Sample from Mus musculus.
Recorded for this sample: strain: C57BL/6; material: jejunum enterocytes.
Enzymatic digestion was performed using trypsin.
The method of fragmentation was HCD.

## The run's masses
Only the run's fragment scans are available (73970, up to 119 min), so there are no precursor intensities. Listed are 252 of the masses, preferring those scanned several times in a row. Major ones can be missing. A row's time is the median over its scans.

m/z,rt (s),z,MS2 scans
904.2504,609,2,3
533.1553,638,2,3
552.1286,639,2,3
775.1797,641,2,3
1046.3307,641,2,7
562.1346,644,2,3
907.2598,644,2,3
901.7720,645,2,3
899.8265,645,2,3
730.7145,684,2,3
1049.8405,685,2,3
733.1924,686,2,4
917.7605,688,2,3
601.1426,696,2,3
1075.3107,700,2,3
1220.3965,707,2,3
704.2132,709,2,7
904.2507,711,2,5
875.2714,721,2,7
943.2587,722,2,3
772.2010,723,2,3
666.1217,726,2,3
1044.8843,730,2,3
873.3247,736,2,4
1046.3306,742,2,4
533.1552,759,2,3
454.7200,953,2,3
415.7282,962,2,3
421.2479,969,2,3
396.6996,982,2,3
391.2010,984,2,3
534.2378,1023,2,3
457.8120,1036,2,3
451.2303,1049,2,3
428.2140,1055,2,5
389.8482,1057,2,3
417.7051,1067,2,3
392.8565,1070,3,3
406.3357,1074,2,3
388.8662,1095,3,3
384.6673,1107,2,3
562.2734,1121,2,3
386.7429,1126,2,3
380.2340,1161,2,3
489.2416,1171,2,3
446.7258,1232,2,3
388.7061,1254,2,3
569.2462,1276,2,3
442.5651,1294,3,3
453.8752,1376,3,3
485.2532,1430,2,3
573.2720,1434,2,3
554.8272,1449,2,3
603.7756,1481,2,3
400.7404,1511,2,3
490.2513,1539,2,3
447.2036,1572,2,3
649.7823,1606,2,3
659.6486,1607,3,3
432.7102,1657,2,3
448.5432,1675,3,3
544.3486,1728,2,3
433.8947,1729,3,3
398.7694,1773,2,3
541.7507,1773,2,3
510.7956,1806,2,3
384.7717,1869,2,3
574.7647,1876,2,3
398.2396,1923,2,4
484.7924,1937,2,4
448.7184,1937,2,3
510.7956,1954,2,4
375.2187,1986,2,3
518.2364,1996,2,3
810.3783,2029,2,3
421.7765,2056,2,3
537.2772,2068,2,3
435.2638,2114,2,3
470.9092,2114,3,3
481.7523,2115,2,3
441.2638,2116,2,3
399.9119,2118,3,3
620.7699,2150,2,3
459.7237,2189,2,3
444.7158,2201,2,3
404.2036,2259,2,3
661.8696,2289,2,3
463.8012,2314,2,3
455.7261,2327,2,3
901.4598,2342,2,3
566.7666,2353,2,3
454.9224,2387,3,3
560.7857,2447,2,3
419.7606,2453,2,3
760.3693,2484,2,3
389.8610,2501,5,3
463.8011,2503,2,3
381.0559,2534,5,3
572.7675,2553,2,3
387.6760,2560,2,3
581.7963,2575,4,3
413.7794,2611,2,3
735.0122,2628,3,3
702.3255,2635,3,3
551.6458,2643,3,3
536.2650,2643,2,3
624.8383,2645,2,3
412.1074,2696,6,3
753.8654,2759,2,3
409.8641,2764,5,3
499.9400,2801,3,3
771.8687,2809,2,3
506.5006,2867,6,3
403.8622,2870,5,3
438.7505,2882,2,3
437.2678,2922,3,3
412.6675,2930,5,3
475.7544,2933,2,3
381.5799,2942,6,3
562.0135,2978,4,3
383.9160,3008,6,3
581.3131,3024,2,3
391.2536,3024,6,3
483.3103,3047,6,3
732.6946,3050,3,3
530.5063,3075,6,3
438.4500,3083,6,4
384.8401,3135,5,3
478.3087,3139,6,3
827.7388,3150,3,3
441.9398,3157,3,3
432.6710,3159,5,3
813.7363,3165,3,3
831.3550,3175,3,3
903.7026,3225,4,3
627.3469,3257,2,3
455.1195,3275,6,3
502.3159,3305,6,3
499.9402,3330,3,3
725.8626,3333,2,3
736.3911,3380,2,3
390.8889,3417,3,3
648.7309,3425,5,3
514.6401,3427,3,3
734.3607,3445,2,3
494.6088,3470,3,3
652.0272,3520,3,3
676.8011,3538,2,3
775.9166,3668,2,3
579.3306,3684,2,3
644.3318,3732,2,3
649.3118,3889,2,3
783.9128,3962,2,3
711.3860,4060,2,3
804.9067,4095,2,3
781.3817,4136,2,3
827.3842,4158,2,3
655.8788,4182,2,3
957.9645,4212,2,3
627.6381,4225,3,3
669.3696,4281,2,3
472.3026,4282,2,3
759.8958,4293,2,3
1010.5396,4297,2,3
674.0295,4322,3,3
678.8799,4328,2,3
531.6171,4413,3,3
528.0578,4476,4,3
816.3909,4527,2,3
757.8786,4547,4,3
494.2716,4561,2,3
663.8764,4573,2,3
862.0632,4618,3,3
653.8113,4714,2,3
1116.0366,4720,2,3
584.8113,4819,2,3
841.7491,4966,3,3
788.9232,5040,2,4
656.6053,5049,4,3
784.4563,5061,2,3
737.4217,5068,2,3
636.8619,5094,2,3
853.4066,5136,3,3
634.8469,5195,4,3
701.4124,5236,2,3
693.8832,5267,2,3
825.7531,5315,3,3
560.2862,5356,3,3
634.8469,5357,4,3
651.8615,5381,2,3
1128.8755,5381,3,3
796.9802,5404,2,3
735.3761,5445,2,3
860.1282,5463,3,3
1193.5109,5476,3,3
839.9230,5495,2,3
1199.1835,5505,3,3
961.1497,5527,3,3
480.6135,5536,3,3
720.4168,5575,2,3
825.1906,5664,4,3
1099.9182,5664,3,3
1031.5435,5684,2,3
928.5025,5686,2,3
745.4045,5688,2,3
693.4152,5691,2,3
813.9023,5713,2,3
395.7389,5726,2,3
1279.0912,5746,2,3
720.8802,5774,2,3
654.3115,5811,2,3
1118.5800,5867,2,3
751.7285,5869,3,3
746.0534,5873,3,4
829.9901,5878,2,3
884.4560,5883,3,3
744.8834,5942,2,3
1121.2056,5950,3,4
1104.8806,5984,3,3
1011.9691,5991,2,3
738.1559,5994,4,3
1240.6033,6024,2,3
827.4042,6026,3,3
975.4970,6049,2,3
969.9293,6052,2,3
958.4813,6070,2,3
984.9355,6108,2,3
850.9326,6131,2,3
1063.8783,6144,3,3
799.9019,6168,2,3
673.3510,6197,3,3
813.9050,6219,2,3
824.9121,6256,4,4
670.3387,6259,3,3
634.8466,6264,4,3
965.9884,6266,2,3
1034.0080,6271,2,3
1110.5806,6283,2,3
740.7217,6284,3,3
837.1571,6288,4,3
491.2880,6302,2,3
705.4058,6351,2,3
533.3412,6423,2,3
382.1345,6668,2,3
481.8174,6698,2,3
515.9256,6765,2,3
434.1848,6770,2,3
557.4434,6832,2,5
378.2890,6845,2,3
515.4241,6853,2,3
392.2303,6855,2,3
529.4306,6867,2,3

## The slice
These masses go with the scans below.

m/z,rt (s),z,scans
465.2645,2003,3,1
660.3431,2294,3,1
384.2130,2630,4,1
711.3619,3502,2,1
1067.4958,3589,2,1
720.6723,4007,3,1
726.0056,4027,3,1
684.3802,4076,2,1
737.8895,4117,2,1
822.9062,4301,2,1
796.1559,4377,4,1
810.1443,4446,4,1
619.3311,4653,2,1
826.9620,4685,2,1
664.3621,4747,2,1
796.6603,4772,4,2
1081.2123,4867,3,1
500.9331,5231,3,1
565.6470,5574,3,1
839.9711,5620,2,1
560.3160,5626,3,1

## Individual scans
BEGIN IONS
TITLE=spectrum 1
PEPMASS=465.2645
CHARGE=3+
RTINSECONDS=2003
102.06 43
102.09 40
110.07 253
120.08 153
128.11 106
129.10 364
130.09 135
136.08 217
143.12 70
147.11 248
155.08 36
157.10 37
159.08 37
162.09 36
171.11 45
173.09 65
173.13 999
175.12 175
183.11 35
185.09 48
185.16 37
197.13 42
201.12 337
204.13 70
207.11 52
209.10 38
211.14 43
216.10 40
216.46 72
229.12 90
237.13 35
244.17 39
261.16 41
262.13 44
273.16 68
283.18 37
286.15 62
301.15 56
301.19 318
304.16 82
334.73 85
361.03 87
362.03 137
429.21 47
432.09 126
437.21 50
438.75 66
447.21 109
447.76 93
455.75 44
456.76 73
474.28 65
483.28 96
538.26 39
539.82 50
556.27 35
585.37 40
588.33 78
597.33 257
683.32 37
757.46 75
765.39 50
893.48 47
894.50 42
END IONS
Marked peaks: y1 +K = 147.11 | y2 +G = 204.13 | y3 +P = 301.19 | y7 = 757.46 | y8²⁺ +H = 447.76 | y9²⁺ +A = 483.28 | y10²⁺ +I = 539.82 | y11²⁺ +D = 597.33 | b2 +SI = 201.12 | y1-H2O = 129.10 | y1-NH3 = 130.09 | y3-H2O = 283.18 | y8-H2O²⁺ = 438.75 | y9-H2O²⁺ = 474.28 | y11-H2O²⁺ = 588.33 | b2-H2O = 183.11 | a2 = 173.13 | int PG = 155.08 | int AH = 209.10 | int TN = 216.10 | int ID = 229.12 | int DIAH = 437.21 | immonium H = 110.07
Ranked matches: {"SIDIAHTNLKPGK": "99%"}

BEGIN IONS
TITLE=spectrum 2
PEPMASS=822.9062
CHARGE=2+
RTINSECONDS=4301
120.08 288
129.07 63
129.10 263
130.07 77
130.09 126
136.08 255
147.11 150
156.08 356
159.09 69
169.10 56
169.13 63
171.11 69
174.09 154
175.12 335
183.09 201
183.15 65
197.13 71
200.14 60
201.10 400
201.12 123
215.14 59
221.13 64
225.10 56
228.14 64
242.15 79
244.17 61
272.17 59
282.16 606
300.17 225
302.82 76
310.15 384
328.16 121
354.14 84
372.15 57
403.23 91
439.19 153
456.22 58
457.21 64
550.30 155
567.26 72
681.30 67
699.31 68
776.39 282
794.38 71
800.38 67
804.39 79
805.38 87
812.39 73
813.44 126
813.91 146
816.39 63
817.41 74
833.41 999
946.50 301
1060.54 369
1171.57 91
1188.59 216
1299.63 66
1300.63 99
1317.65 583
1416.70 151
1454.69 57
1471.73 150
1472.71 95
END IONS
Marked peaks: y1 +R = 175.12 | y3 +VE = 403.23 | y4 +F = 550.30 | y6 +PE = 776.39 | y7 +G = 833.41 | y8 +L = 946.50 | y9 +N = 1060.54 | y10 +Q = 1188.59 | y11 +E = 1317.65 | y12 +V = 1416.70 | b2 +(ac)-WV = 328.16 | b3 +E = 457.21 | b5 +QN = 699.31 | b6 +L = 812.39 | y7-NH3 = 816.39 | y10-NH3 = 1171.57 | y11-H2O = 1299.63 | b2-H2O = 310.15 | b3-H2O = 439.19 | b4-H2O = 567.26 | b5-H2O = 681.30 | b6-H2O = 794.38 | a1 = 201.10 | a2 = 300.17 | int LG = 171.11 | int NL-CO = 200.14 | int NL = 228.14 | int EQN-H2O = 354.14 | int EQN = 372.15 | immonium F = 120.08 | immonium W = 159.09 | y11-H2O 13C = 1300.63
Ranked matches: {"(ac)-WVEQNLGPEFVER": "80%", "other": "20%"}

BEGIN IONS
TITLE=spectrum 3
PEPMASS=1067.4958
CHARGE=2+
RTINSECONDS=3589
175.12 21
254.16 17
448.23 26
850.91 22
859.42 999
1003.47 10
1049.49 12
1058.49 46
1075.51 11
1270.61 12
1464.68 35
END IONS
Marked peaks: y1 +R = 175.12 | y3 +SW = 448.23 | y9 = 1075.51 | y12 +PYE = 1464.68 | y14²⁺ +PR = 859.42 | y14-NH3²⁺ = 850.91 | prec-H2O²⁺ = 1058.49 | int PR = 254.16
Ranked matches: {"EATDPRPYEAENAIESWR": "90%"}

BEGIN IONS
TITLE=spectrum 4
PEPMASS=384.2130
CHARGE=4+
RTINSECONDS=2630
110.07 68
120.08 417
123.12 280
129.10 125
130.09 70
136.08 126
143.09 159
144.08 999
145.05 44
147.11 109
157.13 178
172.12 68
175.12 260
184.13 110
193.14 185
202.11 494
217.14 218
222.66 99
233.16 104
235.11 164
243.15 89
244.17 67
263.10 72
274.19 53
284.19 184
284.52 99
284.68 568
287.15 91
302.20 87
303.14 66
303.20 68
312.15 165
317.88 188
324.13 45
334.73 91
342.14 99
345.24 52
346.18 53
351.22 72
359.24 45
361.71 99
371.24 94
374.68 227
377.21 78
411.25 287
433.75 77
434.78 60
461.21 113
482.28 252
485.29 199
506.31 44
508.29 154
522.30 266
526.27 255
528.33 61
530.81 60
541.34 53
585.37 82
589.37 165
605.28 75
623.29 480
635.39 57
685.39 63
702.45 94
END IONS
Marked peaks: y1 +R = 175.12 | y3²⁺ +LR = 222.66 | y6²⁺ +GHD = 377.21 | y7²⁺ +L = 433.75 | y8²⁺ +P = 482.28 | y9²⁺ +P = 530.81 | immonium H = 110.07
Ranked matches: {"QTMIPPLGHDLRR": "90%"}

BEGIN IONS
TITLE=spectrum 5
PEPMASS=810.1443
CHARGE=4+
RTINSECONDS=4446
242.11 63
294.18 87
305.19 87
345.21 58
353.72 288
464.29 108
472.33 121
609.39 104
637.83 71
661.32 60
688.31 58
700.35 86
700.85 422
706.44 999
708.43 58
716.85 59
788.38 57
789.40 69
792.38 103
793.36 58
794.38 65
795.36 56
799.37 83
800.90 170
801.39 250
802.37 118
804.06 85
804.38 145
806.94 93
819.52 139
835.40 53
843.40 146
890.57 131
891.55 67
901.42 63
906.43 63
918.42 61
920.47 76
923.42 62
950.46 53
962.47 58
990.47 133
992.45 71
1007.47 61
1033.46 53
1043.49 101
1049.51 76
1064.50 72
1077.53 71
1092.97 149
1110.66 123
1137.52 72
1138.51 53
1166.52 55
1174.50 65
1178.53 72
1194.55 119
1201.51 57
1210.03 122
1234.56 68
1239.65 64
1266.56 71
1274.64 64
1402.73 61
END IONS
Marked peaks: y4 = 472.33 | y5 +H = 609.39 | y5²⁺ = 305.19 | y6 +P = 706.44 | y6²⁺ = 353.72 | y7 +L = 819.52 | y8 +A = 890.57 | y10 +GY = 1110.66 | y12 +YE = 1402.73 | y14²⁺ +PI = 806.94 | y23³⁺ = 835.40 | b18²⁺ = 918.42 | b21²⁺ +YEG = 1092.97 | b22²⁺ +Y = 1174.50 | b23²⁺ +A = 1210.03 | b24²⁺ +L = 1266.56 | y6-NH3²⁺ = 345.21 | b3-H2O = 242.11
Ranked matches: {"TTGIVM(ox)DSGDGVTHTVPIYEGYALPHAILR, carrying a calcium ion in place of two protons (+37.947 Da) at an undetermined site": "30%", "TTGIVMDSGDGVTH(ox)TVPIYEGYALPHAILR, carrying a calcium ion in place of two protons (+37.947 Da) at an undetermined site": "10%", "other": "60%"}

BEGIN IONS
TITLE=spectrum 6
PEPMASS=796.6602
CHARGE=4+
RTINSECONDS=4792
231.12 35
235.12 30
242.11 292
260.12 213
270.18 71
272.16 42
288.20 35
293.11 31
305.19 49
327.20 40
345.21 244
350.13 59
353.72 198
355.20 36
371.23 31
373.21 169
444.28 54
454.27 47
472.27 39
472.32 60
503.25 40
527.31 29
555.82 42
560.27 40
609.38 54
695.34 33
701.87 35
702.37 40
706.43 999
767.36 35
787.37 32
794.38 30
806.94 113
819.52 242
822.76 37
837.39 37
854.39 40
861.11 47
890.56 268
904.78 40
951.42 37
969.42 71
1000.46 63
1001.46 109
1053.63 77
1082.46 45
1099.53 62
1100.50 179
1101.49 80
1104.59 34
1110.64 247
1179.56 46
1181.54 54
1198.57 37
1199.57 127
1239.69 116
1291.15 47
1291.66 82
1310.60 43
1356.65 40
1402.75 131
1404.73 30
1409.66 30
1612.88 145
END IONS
Marked peaks: y2 +LR = 288.20 | y4 +AI = 472.32 | y5 +H = 609.38 | y5²⁺ = 305.19 | y6 +P = 706.43 | y6²⁺ = 353.72 | y7 +L = 819.52 | y8 +A = 890.56 | y9 +Y = 1053.63 | y9²⁺ = 527.31 | y10 +G = 1110.64 | y10²⁺ = 555.82 | y11 +E = 1239.69 | y12 +Y = 1402.75 | y12²⁺ = 701.87 | y14 +PI = 1612.88 | y14²⁺ = 806.94 | y23³⁺ = 822.76 | y24²⁺ +D = 1291.15 | y24³⁺ = 861.11 | b3 +TTG = 260.12 | b4 +I = 373.21 | b5 +V = 472.27 | b26²⁺ = 1356.65 | b26³⁺ = 904.78 | y6-NH3²⁺ = 345.21 | b3-H2O = 242.11 | b4-H2O = 355.20 | b5-H2O = 454.27 | b8-H2O = 787.37 | a5 = 444.28 | int VM = 231.12 | int PH = 235.12 | int GIV = 270.18 | int TGI = 272.16 | int YE = 293.11 | int YEG = 350.13 | int TGIV = 371.23 | int PIYE = 503.25 | int PIYEG = 560.27 | y12²⁺ 13C = 702.37 | y24²⁺ 13C = 1291.66
Ranked matches: {"TTGIVMDSGDGVTHTVPIYEGYALPHAILR": "99%"}

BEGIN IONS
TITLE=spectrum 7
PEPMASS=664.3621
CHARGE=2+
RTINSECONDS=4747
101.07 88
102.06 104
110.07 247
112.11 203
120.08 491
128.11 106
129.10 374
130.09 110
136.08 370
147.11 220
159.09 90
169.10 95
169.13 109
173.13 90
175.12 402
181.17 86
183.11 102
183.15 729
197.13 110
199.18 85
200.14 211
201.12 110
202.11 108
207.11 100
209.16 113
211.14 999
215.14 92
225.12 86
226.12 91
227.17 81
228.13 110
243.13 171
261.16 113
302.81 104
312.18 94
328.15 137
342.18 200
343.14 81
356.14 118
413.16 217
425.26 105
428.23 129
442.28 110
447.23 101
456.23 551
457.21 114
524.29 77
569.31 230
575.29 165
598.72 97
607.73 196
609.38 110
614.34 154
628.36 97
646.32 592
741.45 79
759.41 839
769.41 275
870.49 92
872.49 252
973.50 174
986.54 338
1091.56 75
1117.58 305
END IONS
Marked peaks: y1 +R = 175.12 | y4 +NAS = 447.23 | y5 +Q = 575.29 | y6 +A = 646.32 | y7 +L = 759.41 | y8 +I = 872.49 | y9 +N = 986.54 | y10 +M = 1117.58 | b2 +(+26)-LA = 211.14 | b3 +M = 342.18 | b4 +N = 456.23 | b5 +I = 569.31 | a1 = 112.11 | a2 = 183.15 | a4 = 428.23 | int IL-CO = 199.18 | int NI-CO = 200.14 | int IL = 227.17 | int NI = 228.13 | immonium Q = 101.07
Ranked matches: {"(+26)-LAMNILAQNASR": "90%"}

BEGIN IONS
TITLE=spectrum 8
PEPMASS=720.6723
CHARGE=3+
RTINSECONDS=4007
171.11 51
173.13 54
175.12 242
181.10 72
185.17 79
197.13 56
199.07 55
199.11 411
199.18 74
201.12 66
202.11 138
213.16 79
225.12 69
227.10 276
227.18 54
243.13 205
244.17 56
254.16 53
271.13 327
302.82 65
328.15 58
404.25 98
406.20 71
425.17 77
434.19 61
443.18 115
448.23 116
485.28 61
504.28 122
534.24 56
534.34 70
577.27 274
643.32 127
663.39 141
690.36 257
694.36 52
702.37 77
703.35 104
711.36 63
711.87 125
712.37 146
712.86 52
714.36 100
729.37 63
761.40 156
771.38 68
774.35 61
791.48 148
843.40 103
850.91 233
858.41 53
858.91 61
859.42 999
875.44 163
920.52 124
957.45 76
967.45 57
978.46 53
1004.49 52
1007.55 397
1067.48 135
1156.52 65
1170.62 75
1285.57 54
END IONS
Relative to scan 3, this peptide measures about 26.02 Da heavier. The peaks in common include scan 3's y1, y3 and y14²⁺.
Marked peaks: y1 +R = 175.12 | y3 +SW = 448.23 | y4 +E = 577.27 | y5 +I = 690.36 | y6 +A = 761.40 | y7 +N = 875.44 | y8 +E = 1004.49 | y14²⁺ = 859.42 | y16²⁺ +TD = 967.45 | b2 +(+26)-EA = 227.10 | b3 +T = 328.15 | b4 +D = 443.18 | b10 = 1156.52 | b11 +E = 1285.57 | y7-NH3 = 858.41 | y14-NH3²⁺ = 850.91 | b4-H2O = 425.17 | b9-H2O = 1067.48 | b9-H2O²⁺ = 534.24 | a2 = 199.11 | int IE-H2O = 225.12 | int IE = 243.13 | int PRPYE = 643.32 | int PRPYEA = 714.36
Ranked matches: {"(+26)-EATDPRPYEAENAIESWR": "85%", "other": "15%"}

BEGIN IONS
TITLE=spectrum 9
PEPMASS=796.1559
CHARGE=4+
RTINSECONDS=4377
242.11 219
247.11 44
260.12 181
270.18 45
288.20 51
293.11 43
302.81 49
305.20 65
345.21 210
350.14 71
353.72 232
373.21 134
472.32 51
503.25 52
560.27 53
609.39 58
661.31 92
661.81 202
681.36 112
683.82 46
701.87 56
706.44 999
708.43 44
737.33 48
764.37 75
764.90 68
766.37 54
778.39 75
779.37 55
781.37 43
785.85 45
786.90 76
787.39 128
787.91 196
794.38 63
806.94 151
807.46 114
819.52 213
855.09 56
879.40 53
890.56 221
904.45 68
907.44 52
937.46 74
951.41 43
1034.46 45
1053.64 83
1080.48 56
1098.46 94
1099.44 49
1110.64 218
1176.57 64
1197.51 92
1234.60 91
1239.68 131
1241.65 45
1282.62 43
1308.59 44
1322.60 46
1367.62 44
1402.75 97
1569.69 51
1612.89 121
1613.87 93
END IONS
Marked peaks: y2 +LR = 288.20 | y4 +AI = 472.32 | y5 +H = 609.39 | y5²⁺ = 305.20 | y6 +P = 706.44 | y6²⁺ = 353.72 | y7 +L = 819.52 | y8 +A = 890.56 | y9 +Y = 1053.64 | y10 +G = 1110.64 | y11 +E = 1239.68 | y12 +Y = 1402.75 | y12²⁺ = 701.87 | y14 +PI = 1612.89 | y14²⁺ = 806.94 | y24³⁺ = 855.09 | b3 +TTG = 260.12 | b4 +I = 373.21 | y6-NH3²⁺ = 345.21 | b3-H2O = 242.11 | int VM(ox) = 247.11 | int GIV = 270.18 | int YE = 293.11 | int YEG = 350.14
Ranked matches: {"TTGIVM(ox)DS(-h2o)GDGVTHTVPIYEGYALPHAILR": "10%", "TTGIVM(ox)D(-h2o)SGDGVTHTVPIYEGYALPHAILR": "5%", "TTGIVM(ox)DSGD(-h2o)GVTHTVPIYEGYALPHAILR": "5%", "TTGIVM(ox)DSGDGVTHT(-h2o)VPIYEGYALPHAILR": "5%", "other": "75%"}

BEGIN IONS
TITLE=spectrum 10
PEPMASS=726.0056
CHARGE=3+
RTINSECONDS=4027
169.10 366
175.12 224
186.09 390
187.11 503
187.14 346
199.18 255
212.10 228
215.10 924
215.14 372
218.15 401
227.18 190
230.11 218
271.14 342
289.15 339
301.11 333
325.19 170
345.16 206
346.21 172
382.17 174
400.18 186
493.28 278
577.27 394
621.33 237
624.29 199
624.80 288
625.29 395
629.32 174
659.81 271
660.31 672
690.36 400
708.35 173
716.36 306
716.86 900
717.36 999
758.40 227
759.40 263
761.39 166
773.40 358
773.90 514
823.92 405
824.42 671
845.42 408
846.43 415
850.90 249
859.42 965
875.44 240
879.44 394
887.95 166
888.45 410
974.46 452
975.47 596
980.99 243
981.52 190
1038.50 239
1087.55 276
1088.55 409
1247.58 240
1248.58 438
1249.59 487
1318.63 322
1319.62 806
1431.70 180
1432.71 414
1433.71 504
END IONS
Marked peaks: y1 +R = 175.12 | y4 +ESW = 577.27 | y5 +I = 690.36 | y6 +A = 761.39 | y7 +N = 875.44 | y14²⁺ = 859.42 | y14-NH3²⁺ = 850.90 | a2 = 215.10
Ranked matches: {"(ac)-EATDPRPYEAENAIESWR": "35%", "other": "65%"}

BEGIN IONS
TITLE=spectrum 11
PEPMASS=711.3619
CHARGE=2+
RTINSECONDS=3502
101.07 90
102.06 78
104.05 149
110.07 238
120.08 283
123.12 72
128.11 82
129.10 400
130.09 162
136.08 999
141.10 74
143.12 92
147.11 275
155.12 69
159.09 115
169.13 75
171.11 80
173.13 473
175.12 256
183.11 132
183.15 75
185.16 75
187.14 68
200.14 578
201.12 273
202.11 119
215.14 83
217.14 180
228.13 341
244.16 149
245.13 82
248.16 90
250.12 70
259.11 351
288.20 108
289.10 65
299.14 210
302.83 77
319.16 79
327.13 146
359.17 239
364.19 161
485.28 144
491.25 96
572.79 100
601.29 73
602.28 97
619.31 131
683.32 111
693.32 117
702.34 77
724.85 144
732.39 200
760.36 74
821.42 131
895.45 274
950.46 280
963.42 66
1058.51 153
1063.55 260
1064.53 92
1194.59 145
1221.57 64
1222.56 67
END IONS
Marked peaks: y1 +K = 147.11 | y7 = 821.42 | y8 +E = 950.46 | y9 +I = 1063.55 | y10 +M = 1194.59 | b2 +NL = 228.13 | b3 +M = 359.17 | y1-H2O = 129.10 | y1-NH3 = 130.09 | a2 = 200.14 | immonium E = 102.06 | immonium M = 104.05
Ranked matches: {"NLMIETTEETIK": "99%"}

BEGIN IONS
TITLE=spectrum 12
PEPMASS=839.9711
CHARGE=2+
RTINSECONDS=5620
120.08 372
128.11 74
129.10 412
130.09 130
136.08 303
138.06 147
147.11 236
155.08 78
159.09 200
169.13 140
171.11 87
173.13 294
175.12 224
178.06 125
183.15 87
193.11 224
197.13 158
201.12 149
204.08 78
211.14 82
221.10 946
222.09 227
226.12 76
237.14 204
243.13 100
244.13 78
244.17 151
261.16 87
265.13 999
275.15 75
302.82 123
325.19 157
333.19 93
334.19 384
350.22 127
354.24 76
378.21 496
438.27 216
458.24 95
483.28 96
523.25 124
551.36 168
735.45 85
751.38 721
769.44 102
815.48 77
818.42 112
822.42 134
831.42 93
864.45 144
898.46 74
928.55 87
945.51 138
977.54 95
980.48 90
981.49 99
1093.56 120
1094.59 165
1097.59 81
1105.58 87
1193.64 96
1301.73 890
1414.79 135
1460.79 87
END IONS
Marked peaks: y1 +K = 147.11 | y2 +W = 333.19 | y6 = 751.38 | y7 +L = 864.45 | y8 +L = 977.54 | y9 +Q = 1105.58 | y11 +PV = 1301.73 | y12 +L = 1414.79 | b2 +(+26)-TH = 265.13 | b3 +L = 378.21 | b7 = 815.48 | b8 +L = 928.55 | y1-H2O = 129.10 | y1-NH3 = 130.09 | a2 = 237.14 | a3 = 350.22 | int PV-CO = 169.13 | int LP-CO = 183.15 | int PV = 197.13 | int LP = 211.14 | int PVQ = 325.19 | int LPVQ = 438.27 | int PVQLL = 551.36 | immonium F = 120.08 | immonium W = 159.09
Ranked matches: {"(+26)-THLPVQLLPSSFWK": "75%", "other": "25%"}

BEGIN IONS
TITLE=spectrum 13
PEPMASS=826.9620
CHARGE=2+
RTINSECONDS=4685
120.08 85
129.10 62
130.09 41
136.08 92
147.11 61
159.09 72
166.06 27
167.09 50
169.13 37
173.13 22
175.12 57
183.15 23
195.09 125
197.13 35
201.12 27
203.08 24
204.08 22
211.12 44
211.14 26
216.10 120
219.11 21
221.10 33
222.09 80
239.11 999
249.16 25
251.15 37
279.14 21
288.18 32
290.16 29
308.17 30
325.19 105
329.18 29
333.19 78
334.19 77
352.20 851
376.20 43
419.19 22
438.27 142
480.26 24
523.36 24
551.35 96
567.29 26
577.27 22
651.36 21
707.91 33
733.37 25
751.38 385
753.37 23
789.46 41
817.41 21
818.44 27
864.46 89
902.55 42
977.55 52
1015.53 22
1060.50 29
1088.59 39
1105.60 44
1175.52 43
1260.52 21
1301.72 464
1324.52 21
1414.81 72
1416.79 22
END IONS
Marked peaks: y1 +K = 147.11 | y2 +W = 333.19 | y3 +F = 480.26 | y4 +S = 567.29 | y6 +PS = 751.38 | y7 +L = 864.46 | y8 +L = 977.55 | y9 +Q = 1105.60 | y11 +PV = 1301.72 | y11²⁺ = 651.36 | y12 +L = 1414.81 | b2 +TH = 239.11 | b3 +L = 352.20 | b7 = 789.46 | b8 +L = 902.55 | y1-H2O = 129.10 | y1-NH3 = 130.09 | y6-H2O = 733.37 | b2-H2O = 221.10 | b3-H2O = 334.19 | a2 = 211.12 | int PV-CO = 169.13 | int LP-CO = 183.15 | int PV = 197.13 | int LP = 211.14 | int HL = 251.15 | int PVQ = 325.19 | int PSSF = 419.19 | int LPVQ = 438.27 | int PVQLL = 551.35 | immonium F = 120.08 | immonium W = 159.09
Ranked matches: {"THLPVQLLPSSFWK": "99%"}

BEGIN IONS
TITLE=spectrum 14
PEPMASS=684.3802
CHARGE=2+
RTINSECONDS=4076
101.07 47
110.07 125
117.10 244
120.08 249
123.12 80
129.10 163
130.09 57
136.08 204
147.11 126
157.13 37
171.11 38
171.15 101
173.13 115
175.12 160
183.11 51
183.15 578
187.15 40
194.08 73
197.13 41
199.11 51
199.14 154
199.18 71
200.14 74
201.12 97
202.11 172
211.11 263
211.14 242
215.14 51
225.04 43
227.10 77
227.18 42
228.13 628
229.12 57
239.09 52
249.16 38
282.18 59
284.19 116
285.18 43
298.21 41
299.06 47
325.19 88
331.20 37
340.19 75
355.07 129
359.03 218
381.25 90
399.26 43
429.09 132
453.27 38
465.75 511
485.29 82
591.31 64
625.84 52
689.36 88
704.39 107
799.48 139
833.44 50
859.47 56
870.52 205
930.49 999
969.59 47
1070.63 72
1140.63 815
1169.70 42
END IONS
Marked peaks: y1 +R = 175.12 | y5 = 591.31 | y6 +L = 704.39 | y7 +E = 833.44 | y8 +P = 930.49 | y8²⁺ = 465.75 | y10 +PI = 1140.63 | b2 +VQ = 228.13 | b3 +P = 325.19 | y11-H2O²⁺ = 625.84 | b2-NH3 = 211.11 | a2 = 200.14 | int LS-CO = 173.13 | int LS-H2O = 183.11 | int PI-CO = 183.15 | int PE-CO = 199.11 | int LS = 201.12 | int PI = 211.14 | int PE = 227.10 | int IPE = 340.19 | int IPEL = 453.27 | immonium Q = 101.07
Ranked matches: {"VQPIPELSELSR": "99%"}
Probably mixed in: VVVTVAGQVVGLAR (2+), giving b2 = 199.14 | b3 = 298.21 | b4 = 399.26 | y8 = 799.48 | y9 = 870.52 | y10 = 969.59 | y11 = 1070.63 | y12 = 1169.70

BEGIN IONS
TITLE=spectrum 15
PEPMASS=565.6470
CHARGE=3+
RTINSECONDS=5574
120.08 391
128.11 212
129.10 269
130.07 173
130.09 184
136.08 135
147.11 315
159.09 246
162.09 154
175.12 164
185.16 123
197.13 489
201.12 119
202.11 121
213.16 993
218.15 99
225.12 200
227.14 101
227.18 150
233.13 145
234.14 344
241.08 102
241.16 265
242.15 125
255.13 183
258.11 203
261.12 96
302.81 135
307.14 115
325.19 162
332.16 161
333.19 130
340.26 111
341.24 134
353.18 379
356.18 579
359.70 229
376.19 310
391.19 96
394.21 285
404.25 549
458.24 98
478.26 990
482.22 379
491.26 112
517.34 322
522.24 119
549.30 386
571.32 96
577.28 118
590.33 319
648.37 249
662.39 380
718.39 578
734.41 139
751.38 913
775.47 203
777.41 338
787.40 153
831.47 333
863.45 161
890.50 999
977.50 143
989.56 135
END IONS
Relative to scan 13, this peptide measures about 42.01 Da heavier. Shared peaks include scan 13's y1, y2 and y6. Shifted by that mass: that scan's b3 to 394.21, b7 to 831.47.
Marked peaks: y1 +K = 147.11 | y2 +W = 333.19 | y6 = 751.38 | y6²⁺ = 376.19 | b3 +(ac)-THL = 394.21 | b4 +P = 491.26 | b5 +V = 590.33 | b6 +Q = 718.39 | b6²⁺ = 359.70 | b7 +L = 831.47 | y1-H2O = 129.10 | y1-NH3 = 130.09 | int PVQ = 325.19 | immonium F = 120.08 | immonium W = 159.09
Ranked matches: {"(ac)-THLPVQLLPSSFWK": "80%", "other": "20%"}

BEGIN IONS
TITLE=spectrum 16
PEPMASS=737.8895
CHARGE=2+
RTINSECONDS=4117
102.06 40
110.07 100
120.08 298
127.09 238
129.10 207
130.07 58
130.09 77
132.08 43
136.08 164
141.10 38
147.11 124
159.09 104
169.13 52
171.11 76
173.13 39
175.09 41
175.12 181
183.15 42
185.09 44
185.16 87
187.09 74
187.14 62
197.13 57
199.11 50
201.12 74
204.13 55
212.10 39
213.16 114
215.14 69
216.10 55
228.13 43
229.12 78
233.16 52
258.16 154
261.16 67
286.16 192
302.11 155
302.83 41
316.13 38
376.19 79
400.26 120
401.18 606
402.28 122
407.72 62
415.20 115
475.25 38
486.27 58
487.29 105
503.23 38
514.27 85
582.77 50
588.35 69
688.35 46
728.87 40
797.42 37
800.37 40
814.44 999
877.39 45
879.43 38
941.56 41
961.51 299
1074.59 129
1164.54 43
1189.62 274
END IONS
Marked peaks: y1 +R = 175.12 | y3 +KV = 402.28 | y5 +AD = 588.35 | y7 +PE = 814.44 | y7²⁺ = 407.72 | y8 +F = 961.51 | y9 +L = 1074.59 | y10 +D = 1189.62 | y11²⁺ +W = 688.35 | b2 +VW = 286.16 | b3 +D = 401.18 | b4 +L = 514.27 | y7-NH3 = 797.42 | a2 = 258.16 | int DL-CO = 201.12 | int DL = 229.12 | int LF-CO = 233.16 | int LF = 261.16 | int WD = 302.11 | int DLF = 376.19 | int WDL = 415.20 | immonium E = 102.06 | immonium F = 120.08 | immonium W = 159.09
Ranked matches: {"VWDLFPEADKVR": "99%"}

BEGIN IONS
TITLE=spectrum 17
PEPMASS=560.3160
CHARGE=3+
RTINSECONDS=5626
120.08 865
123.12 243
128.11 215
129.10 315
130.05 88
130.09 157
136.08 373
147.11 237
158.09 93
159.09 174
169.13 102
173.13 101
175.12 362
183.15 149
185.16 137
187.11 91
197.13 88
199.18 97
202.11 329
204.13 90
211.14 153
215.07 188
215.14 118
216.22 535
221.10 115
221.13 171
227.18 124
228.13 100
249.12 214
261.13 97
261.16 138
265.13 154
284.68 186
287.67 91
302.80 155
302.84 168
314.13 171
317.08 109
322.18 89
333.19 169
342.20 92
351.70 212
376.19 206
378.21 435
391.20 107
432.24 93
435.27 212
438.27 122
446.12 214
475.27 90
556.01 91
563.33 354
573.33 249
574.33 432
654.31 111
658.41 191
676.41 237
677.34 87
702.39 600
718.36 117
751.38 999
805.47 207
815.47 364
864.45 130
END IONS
Compared with scan 13, the neutral mass is about 26.02 Da heavier. Shared peaks include that scan's y1, y2, y6 and y7. Moved by the same mass: scan 13's b2 to 265.13, b3 to 378.21, b7 to 815.47.
Marked peaks: y1 +K = 147.11 | y2 +W = 333.19 | y5 +SSF = 654.31 | y6 +P = 751.38 | y6²⁺ = 376.19 | y7 +L = 864.45 | b2 +(+26)-TH = 265.13 | b3 +L = 378.21 | b4 +P = 475.27 | b5 +V = 574.33 | b5²⁺ = 287.67 | b6 +Q = 702.39 | b6²⁺ = 351.70 | b7 +L = 815.47 | y1-H2O = 129.10 | y1-NH3 = 130.09 | int PV-CO = 169.13 | int LP-CO = 183.15 | int PV = 197.13 | int LL-CO = 199.18 | int LP = 211.14 | int LL = 227.18 | int VQ = 228.13 | int LPVQ = 438.27 | immonium F = 120.08 | immonium W = 159.09
Ranked matches: {"(+26)-THLPVQLLPSSFWK": "85%", "other": "15%"}

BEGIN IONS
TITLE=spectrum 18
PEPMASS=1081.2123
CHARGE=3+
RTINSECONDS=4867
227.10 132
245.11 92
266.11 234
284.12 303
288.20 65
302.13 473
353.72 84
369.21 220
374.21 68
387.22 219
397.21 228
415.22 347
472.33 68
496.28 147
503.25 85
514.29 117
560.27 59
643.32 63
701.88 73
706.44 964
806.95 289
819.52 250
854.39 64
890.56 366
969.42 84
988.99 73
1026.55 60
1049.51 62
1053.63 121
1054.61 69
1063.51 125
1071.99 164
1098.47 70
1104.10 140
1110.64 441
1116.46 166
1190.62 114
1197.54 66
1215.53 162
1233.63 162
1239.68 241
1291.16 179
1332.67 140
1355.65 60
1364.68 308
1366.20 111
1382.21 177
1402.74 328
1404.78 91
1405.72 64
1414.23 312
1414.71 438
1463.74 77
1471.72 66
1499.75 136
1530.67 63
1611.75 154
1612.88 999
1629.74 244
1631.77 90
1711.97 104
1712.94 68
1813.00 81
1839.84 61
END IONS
Against scan 6, this peptide measures about 58.00 Da heavier. Recurring here: that scan's y9, y10, y11, y12, y12²⁺, y14, y14²⁺ and y24²⁺.
Marked peaks: y2 +LR = 288.20 | y4 +AI = 472.33 | y6 +PH = 706.44 | y6²⁺ = 353.72 | y7 +L = 819.52 | y8 +A = 890.56 | y9 +Y = 1053.63 | y10 +G = 1110.64 | y11 +E = 1239.68 | y12 +Y = 1402.74 | y12²⁺ = 701.88 | y14 +PI = 1612.88 | y14²⁺ = 806.95 | y15 +V = 1711.97 | y16 +T = 1813.00 | y20²⁺ = 1104.10 | y23²⁺ +SGD = 1233.63 | y24²⁺ +D = 1291.16 | y25²⁺ +M(ox) = 1364.68 | y26²⁺ +V = 1414.23 | b2 +(ac)-TT = 245.11 | b3 +G = 302.13 | b4 +I = 415.22 | b5 +V = 514.29 | b15 = 1530.67 | b16 +V = 1629.74 | y25-CH4SO²⁺ = 1332.67 | y25-H2O²⁺ = 1355.65 | y26-CH4SO²⁺ = 1382.21 | y26-NH3²⁺ = 1405.72 | b2-H2O = 227.10 | b3-H2O = 284.12 | b4-H2O = 397.21 | b5-H2O = 496.28 | b6-H2O = 643.32 | b16-H2O = 1611.75 | a4 = 387.22 | int PIY = 374.21 | int PIYE = 503.25 | int PIYEG = 560.27
Ranked matches: {"(ac)-TTGIVM(ox)DSGDGVTHTVPIYEGYALPHAILR": "80%", "other": "20%"}

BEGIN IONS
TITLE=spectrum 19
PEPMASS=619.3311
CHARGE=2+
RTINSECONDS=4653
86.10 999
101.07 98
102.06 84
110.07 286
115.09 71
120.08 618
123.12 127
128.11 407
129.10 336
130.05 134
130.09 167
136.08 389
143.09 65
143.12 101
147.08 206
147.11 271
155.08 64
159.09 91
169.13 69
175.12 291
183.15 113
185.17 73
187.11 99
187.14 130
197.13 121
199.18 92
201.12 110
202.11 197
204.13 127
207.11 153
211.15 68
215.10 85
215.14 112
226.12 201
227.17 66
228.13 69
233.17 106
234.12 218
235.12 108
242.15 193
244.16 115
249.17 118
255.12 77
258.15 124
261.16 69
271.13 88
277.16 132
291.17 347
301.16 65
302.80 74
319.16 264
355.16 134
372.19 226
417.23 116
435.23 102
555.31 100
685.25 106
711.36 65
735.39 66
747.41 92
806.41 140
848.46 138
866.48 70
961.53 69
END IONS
Marked peaks: y1 +Q = 147.08 | y3 +PQ = 372.19 | y7 = 806.41 | b2 +(ac)-IY = 319.16 | b7 = 866.48 | y1-NH3 = 130.05 | y3-NH3 = 355.16 | b2-H2O = 301.16 | b6-H2O = 735.39 | a1 = 128.11 | a2 = 291.17 | int LPHS = 435.23 | immonium L/I = 86.10 | immonium Q = 101.07 | immonium H = 110.07 | immonium Y = 136.08
Ranked matches: {"(ac)-IYLPHSLPQQ": "25%", "other": "75%"}

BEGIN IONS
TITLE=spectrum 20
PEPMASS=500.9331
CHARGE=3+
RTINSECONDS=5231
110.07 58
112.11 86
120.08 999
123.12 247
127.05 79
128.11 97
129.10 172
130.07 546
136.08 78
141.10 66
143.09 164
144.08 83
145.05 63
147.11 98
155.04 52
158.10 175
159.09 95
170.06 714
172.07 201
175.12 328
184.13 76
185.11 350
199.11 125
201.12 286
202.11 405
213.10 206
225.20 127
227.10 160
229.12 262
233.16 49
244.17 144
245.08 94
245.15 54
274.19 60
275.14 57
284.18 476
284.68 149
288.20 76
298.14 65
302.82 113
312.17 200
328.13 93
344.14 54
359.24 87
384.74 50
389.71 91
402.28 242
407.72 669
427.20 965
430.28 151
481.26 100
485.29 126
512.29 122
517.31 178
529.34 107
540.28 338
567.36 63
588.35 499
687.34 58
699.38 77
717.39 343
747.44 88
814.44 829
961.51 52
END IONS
Relative to scan 16, the neutral mass is about 26.01 Da heavier. Recurring here: scan 16's y1, y3, y5, y7, y7²⁺ and y8. Moved by the same mass: scan 16's b2 to 312.17, b3 to 427.20, b4 to 540.28.
Marked peaks: y1 +R = 175.12 | y2 +V = 274.19 | y3 +K = 402.28 | y4 +D = 517.31 | y5 +A = 588.35 | y6 +E = 717.39 | y7 +P = 814.44 | y7²⁺ = 407.72 | y8 +F = 961.51 | y8²⁺ = 481.26 | b2 +(+26)-VW = 312.17 | b3 +D = 427.20 | b4 +L = 540.28 | y6-H2O = 699.38 | a2 = 284.18 | a4 = 512.29 | int PE-CO = 199.11 | int DL-CO = 201.12 | int PE = 227.10 | int DL = 229.12 | int PEA = 298.14 | immonium F = 120.08 | immonium W = 159.09
Ranked matches: {"(+26)-VWDLFPEADKVR": "85%", "other": "15%"}

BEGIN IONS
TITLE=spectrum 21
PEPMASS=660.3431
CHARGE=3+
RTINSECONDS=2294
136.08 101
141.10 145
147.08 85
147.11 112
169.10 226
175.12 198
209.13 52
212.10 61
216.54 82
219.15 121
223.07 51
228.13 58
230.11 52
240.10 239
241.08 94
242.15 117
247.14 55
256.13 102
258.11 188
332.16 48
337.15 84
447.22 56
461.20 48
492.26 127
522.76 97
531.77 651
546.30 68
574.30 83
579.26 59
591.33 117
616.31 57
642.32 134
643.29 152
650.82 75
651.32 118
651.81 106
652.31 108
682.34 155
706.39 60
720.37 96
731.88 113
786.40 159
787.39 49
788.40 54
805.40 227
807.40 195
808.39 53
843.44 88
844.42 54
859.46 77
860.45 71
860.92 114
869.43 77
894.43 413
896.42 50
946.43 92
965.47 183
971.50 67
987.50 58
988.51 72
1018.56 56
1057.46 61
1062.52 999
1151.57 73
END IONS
Marked peaks: y1 +R = 175.12 | y6 = 706.39 | y7 +H = 843.44 | y8 +Q = 971.50 | y11²⁺ +TQY = 682.34 | y12²⁺ +V = 731.88 | y13²⁺ +F = 805.40 | y14²⁺ +Q = 869.43 | b3 +GAI = 242.15 | y14-NH3²⁺ = 860.92 | b16-NH3²⁺ = 894.43 | immonium Y = 136.08
Ranked matches: {"GAIQFVTQYQHSSTQKR": "99%"}

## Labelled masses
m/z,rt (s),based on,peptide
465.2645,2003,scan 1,SIDIAHTNLKPGK
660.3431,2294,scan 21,GAIQFVTQYQHSSTQKR
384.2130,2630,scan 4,QTMIPPLGHDLRR
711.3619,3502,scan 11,NLMIETTEETIK
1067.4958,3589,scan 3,EATDPRPYEAENAIESWR
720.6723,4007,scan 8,(+26)-EATDPRPYEAENAIESWR
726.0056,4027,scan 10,(ac)-EATDPRPYEAENAIESWR (only a guess)
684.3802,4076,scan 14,VQPIPELSELSR
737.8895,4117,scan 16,VWDLFPEADKVR
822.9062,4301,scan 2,(ac)-WVEQNLGPEFVER (uncertain)
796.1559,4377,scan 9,TTGIVM(ox)DS(-h2o)GDGVTHTVPIYEGYALPHAILR (only a guess)
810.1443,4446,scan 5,TTGIVM(ox)DSGDGVTHTVPIYEGYALPHAILR with a calcium ion in place of two protons (+37.947 Da); the site is not settled (only a guess)
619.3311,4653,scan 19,(ac)-IYLPHSLPQQ (only a guess)
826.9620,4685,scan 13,THLPVQLLPSSFWK
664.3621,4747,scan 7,(+26)-LAMNILAQNASR
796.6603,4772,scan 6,TTGIVMDSGDGVTHTVPIYEGYALPHAILR
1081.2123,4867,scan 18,(ac)-TTGIVM(ox)DSGDGVTHTVPIYEGYALPHAILR (uncertain)
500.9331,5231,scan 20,(+26)-VWDLFPEADKVR
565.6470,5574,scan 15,(ac)-THLPVQLLPSSFWK (uncertain)
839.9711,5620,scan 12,(+26)-THLPVQLLPSSFWK (uncertain)
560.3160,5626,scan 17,(+26)-THLPVQLLPSSFWK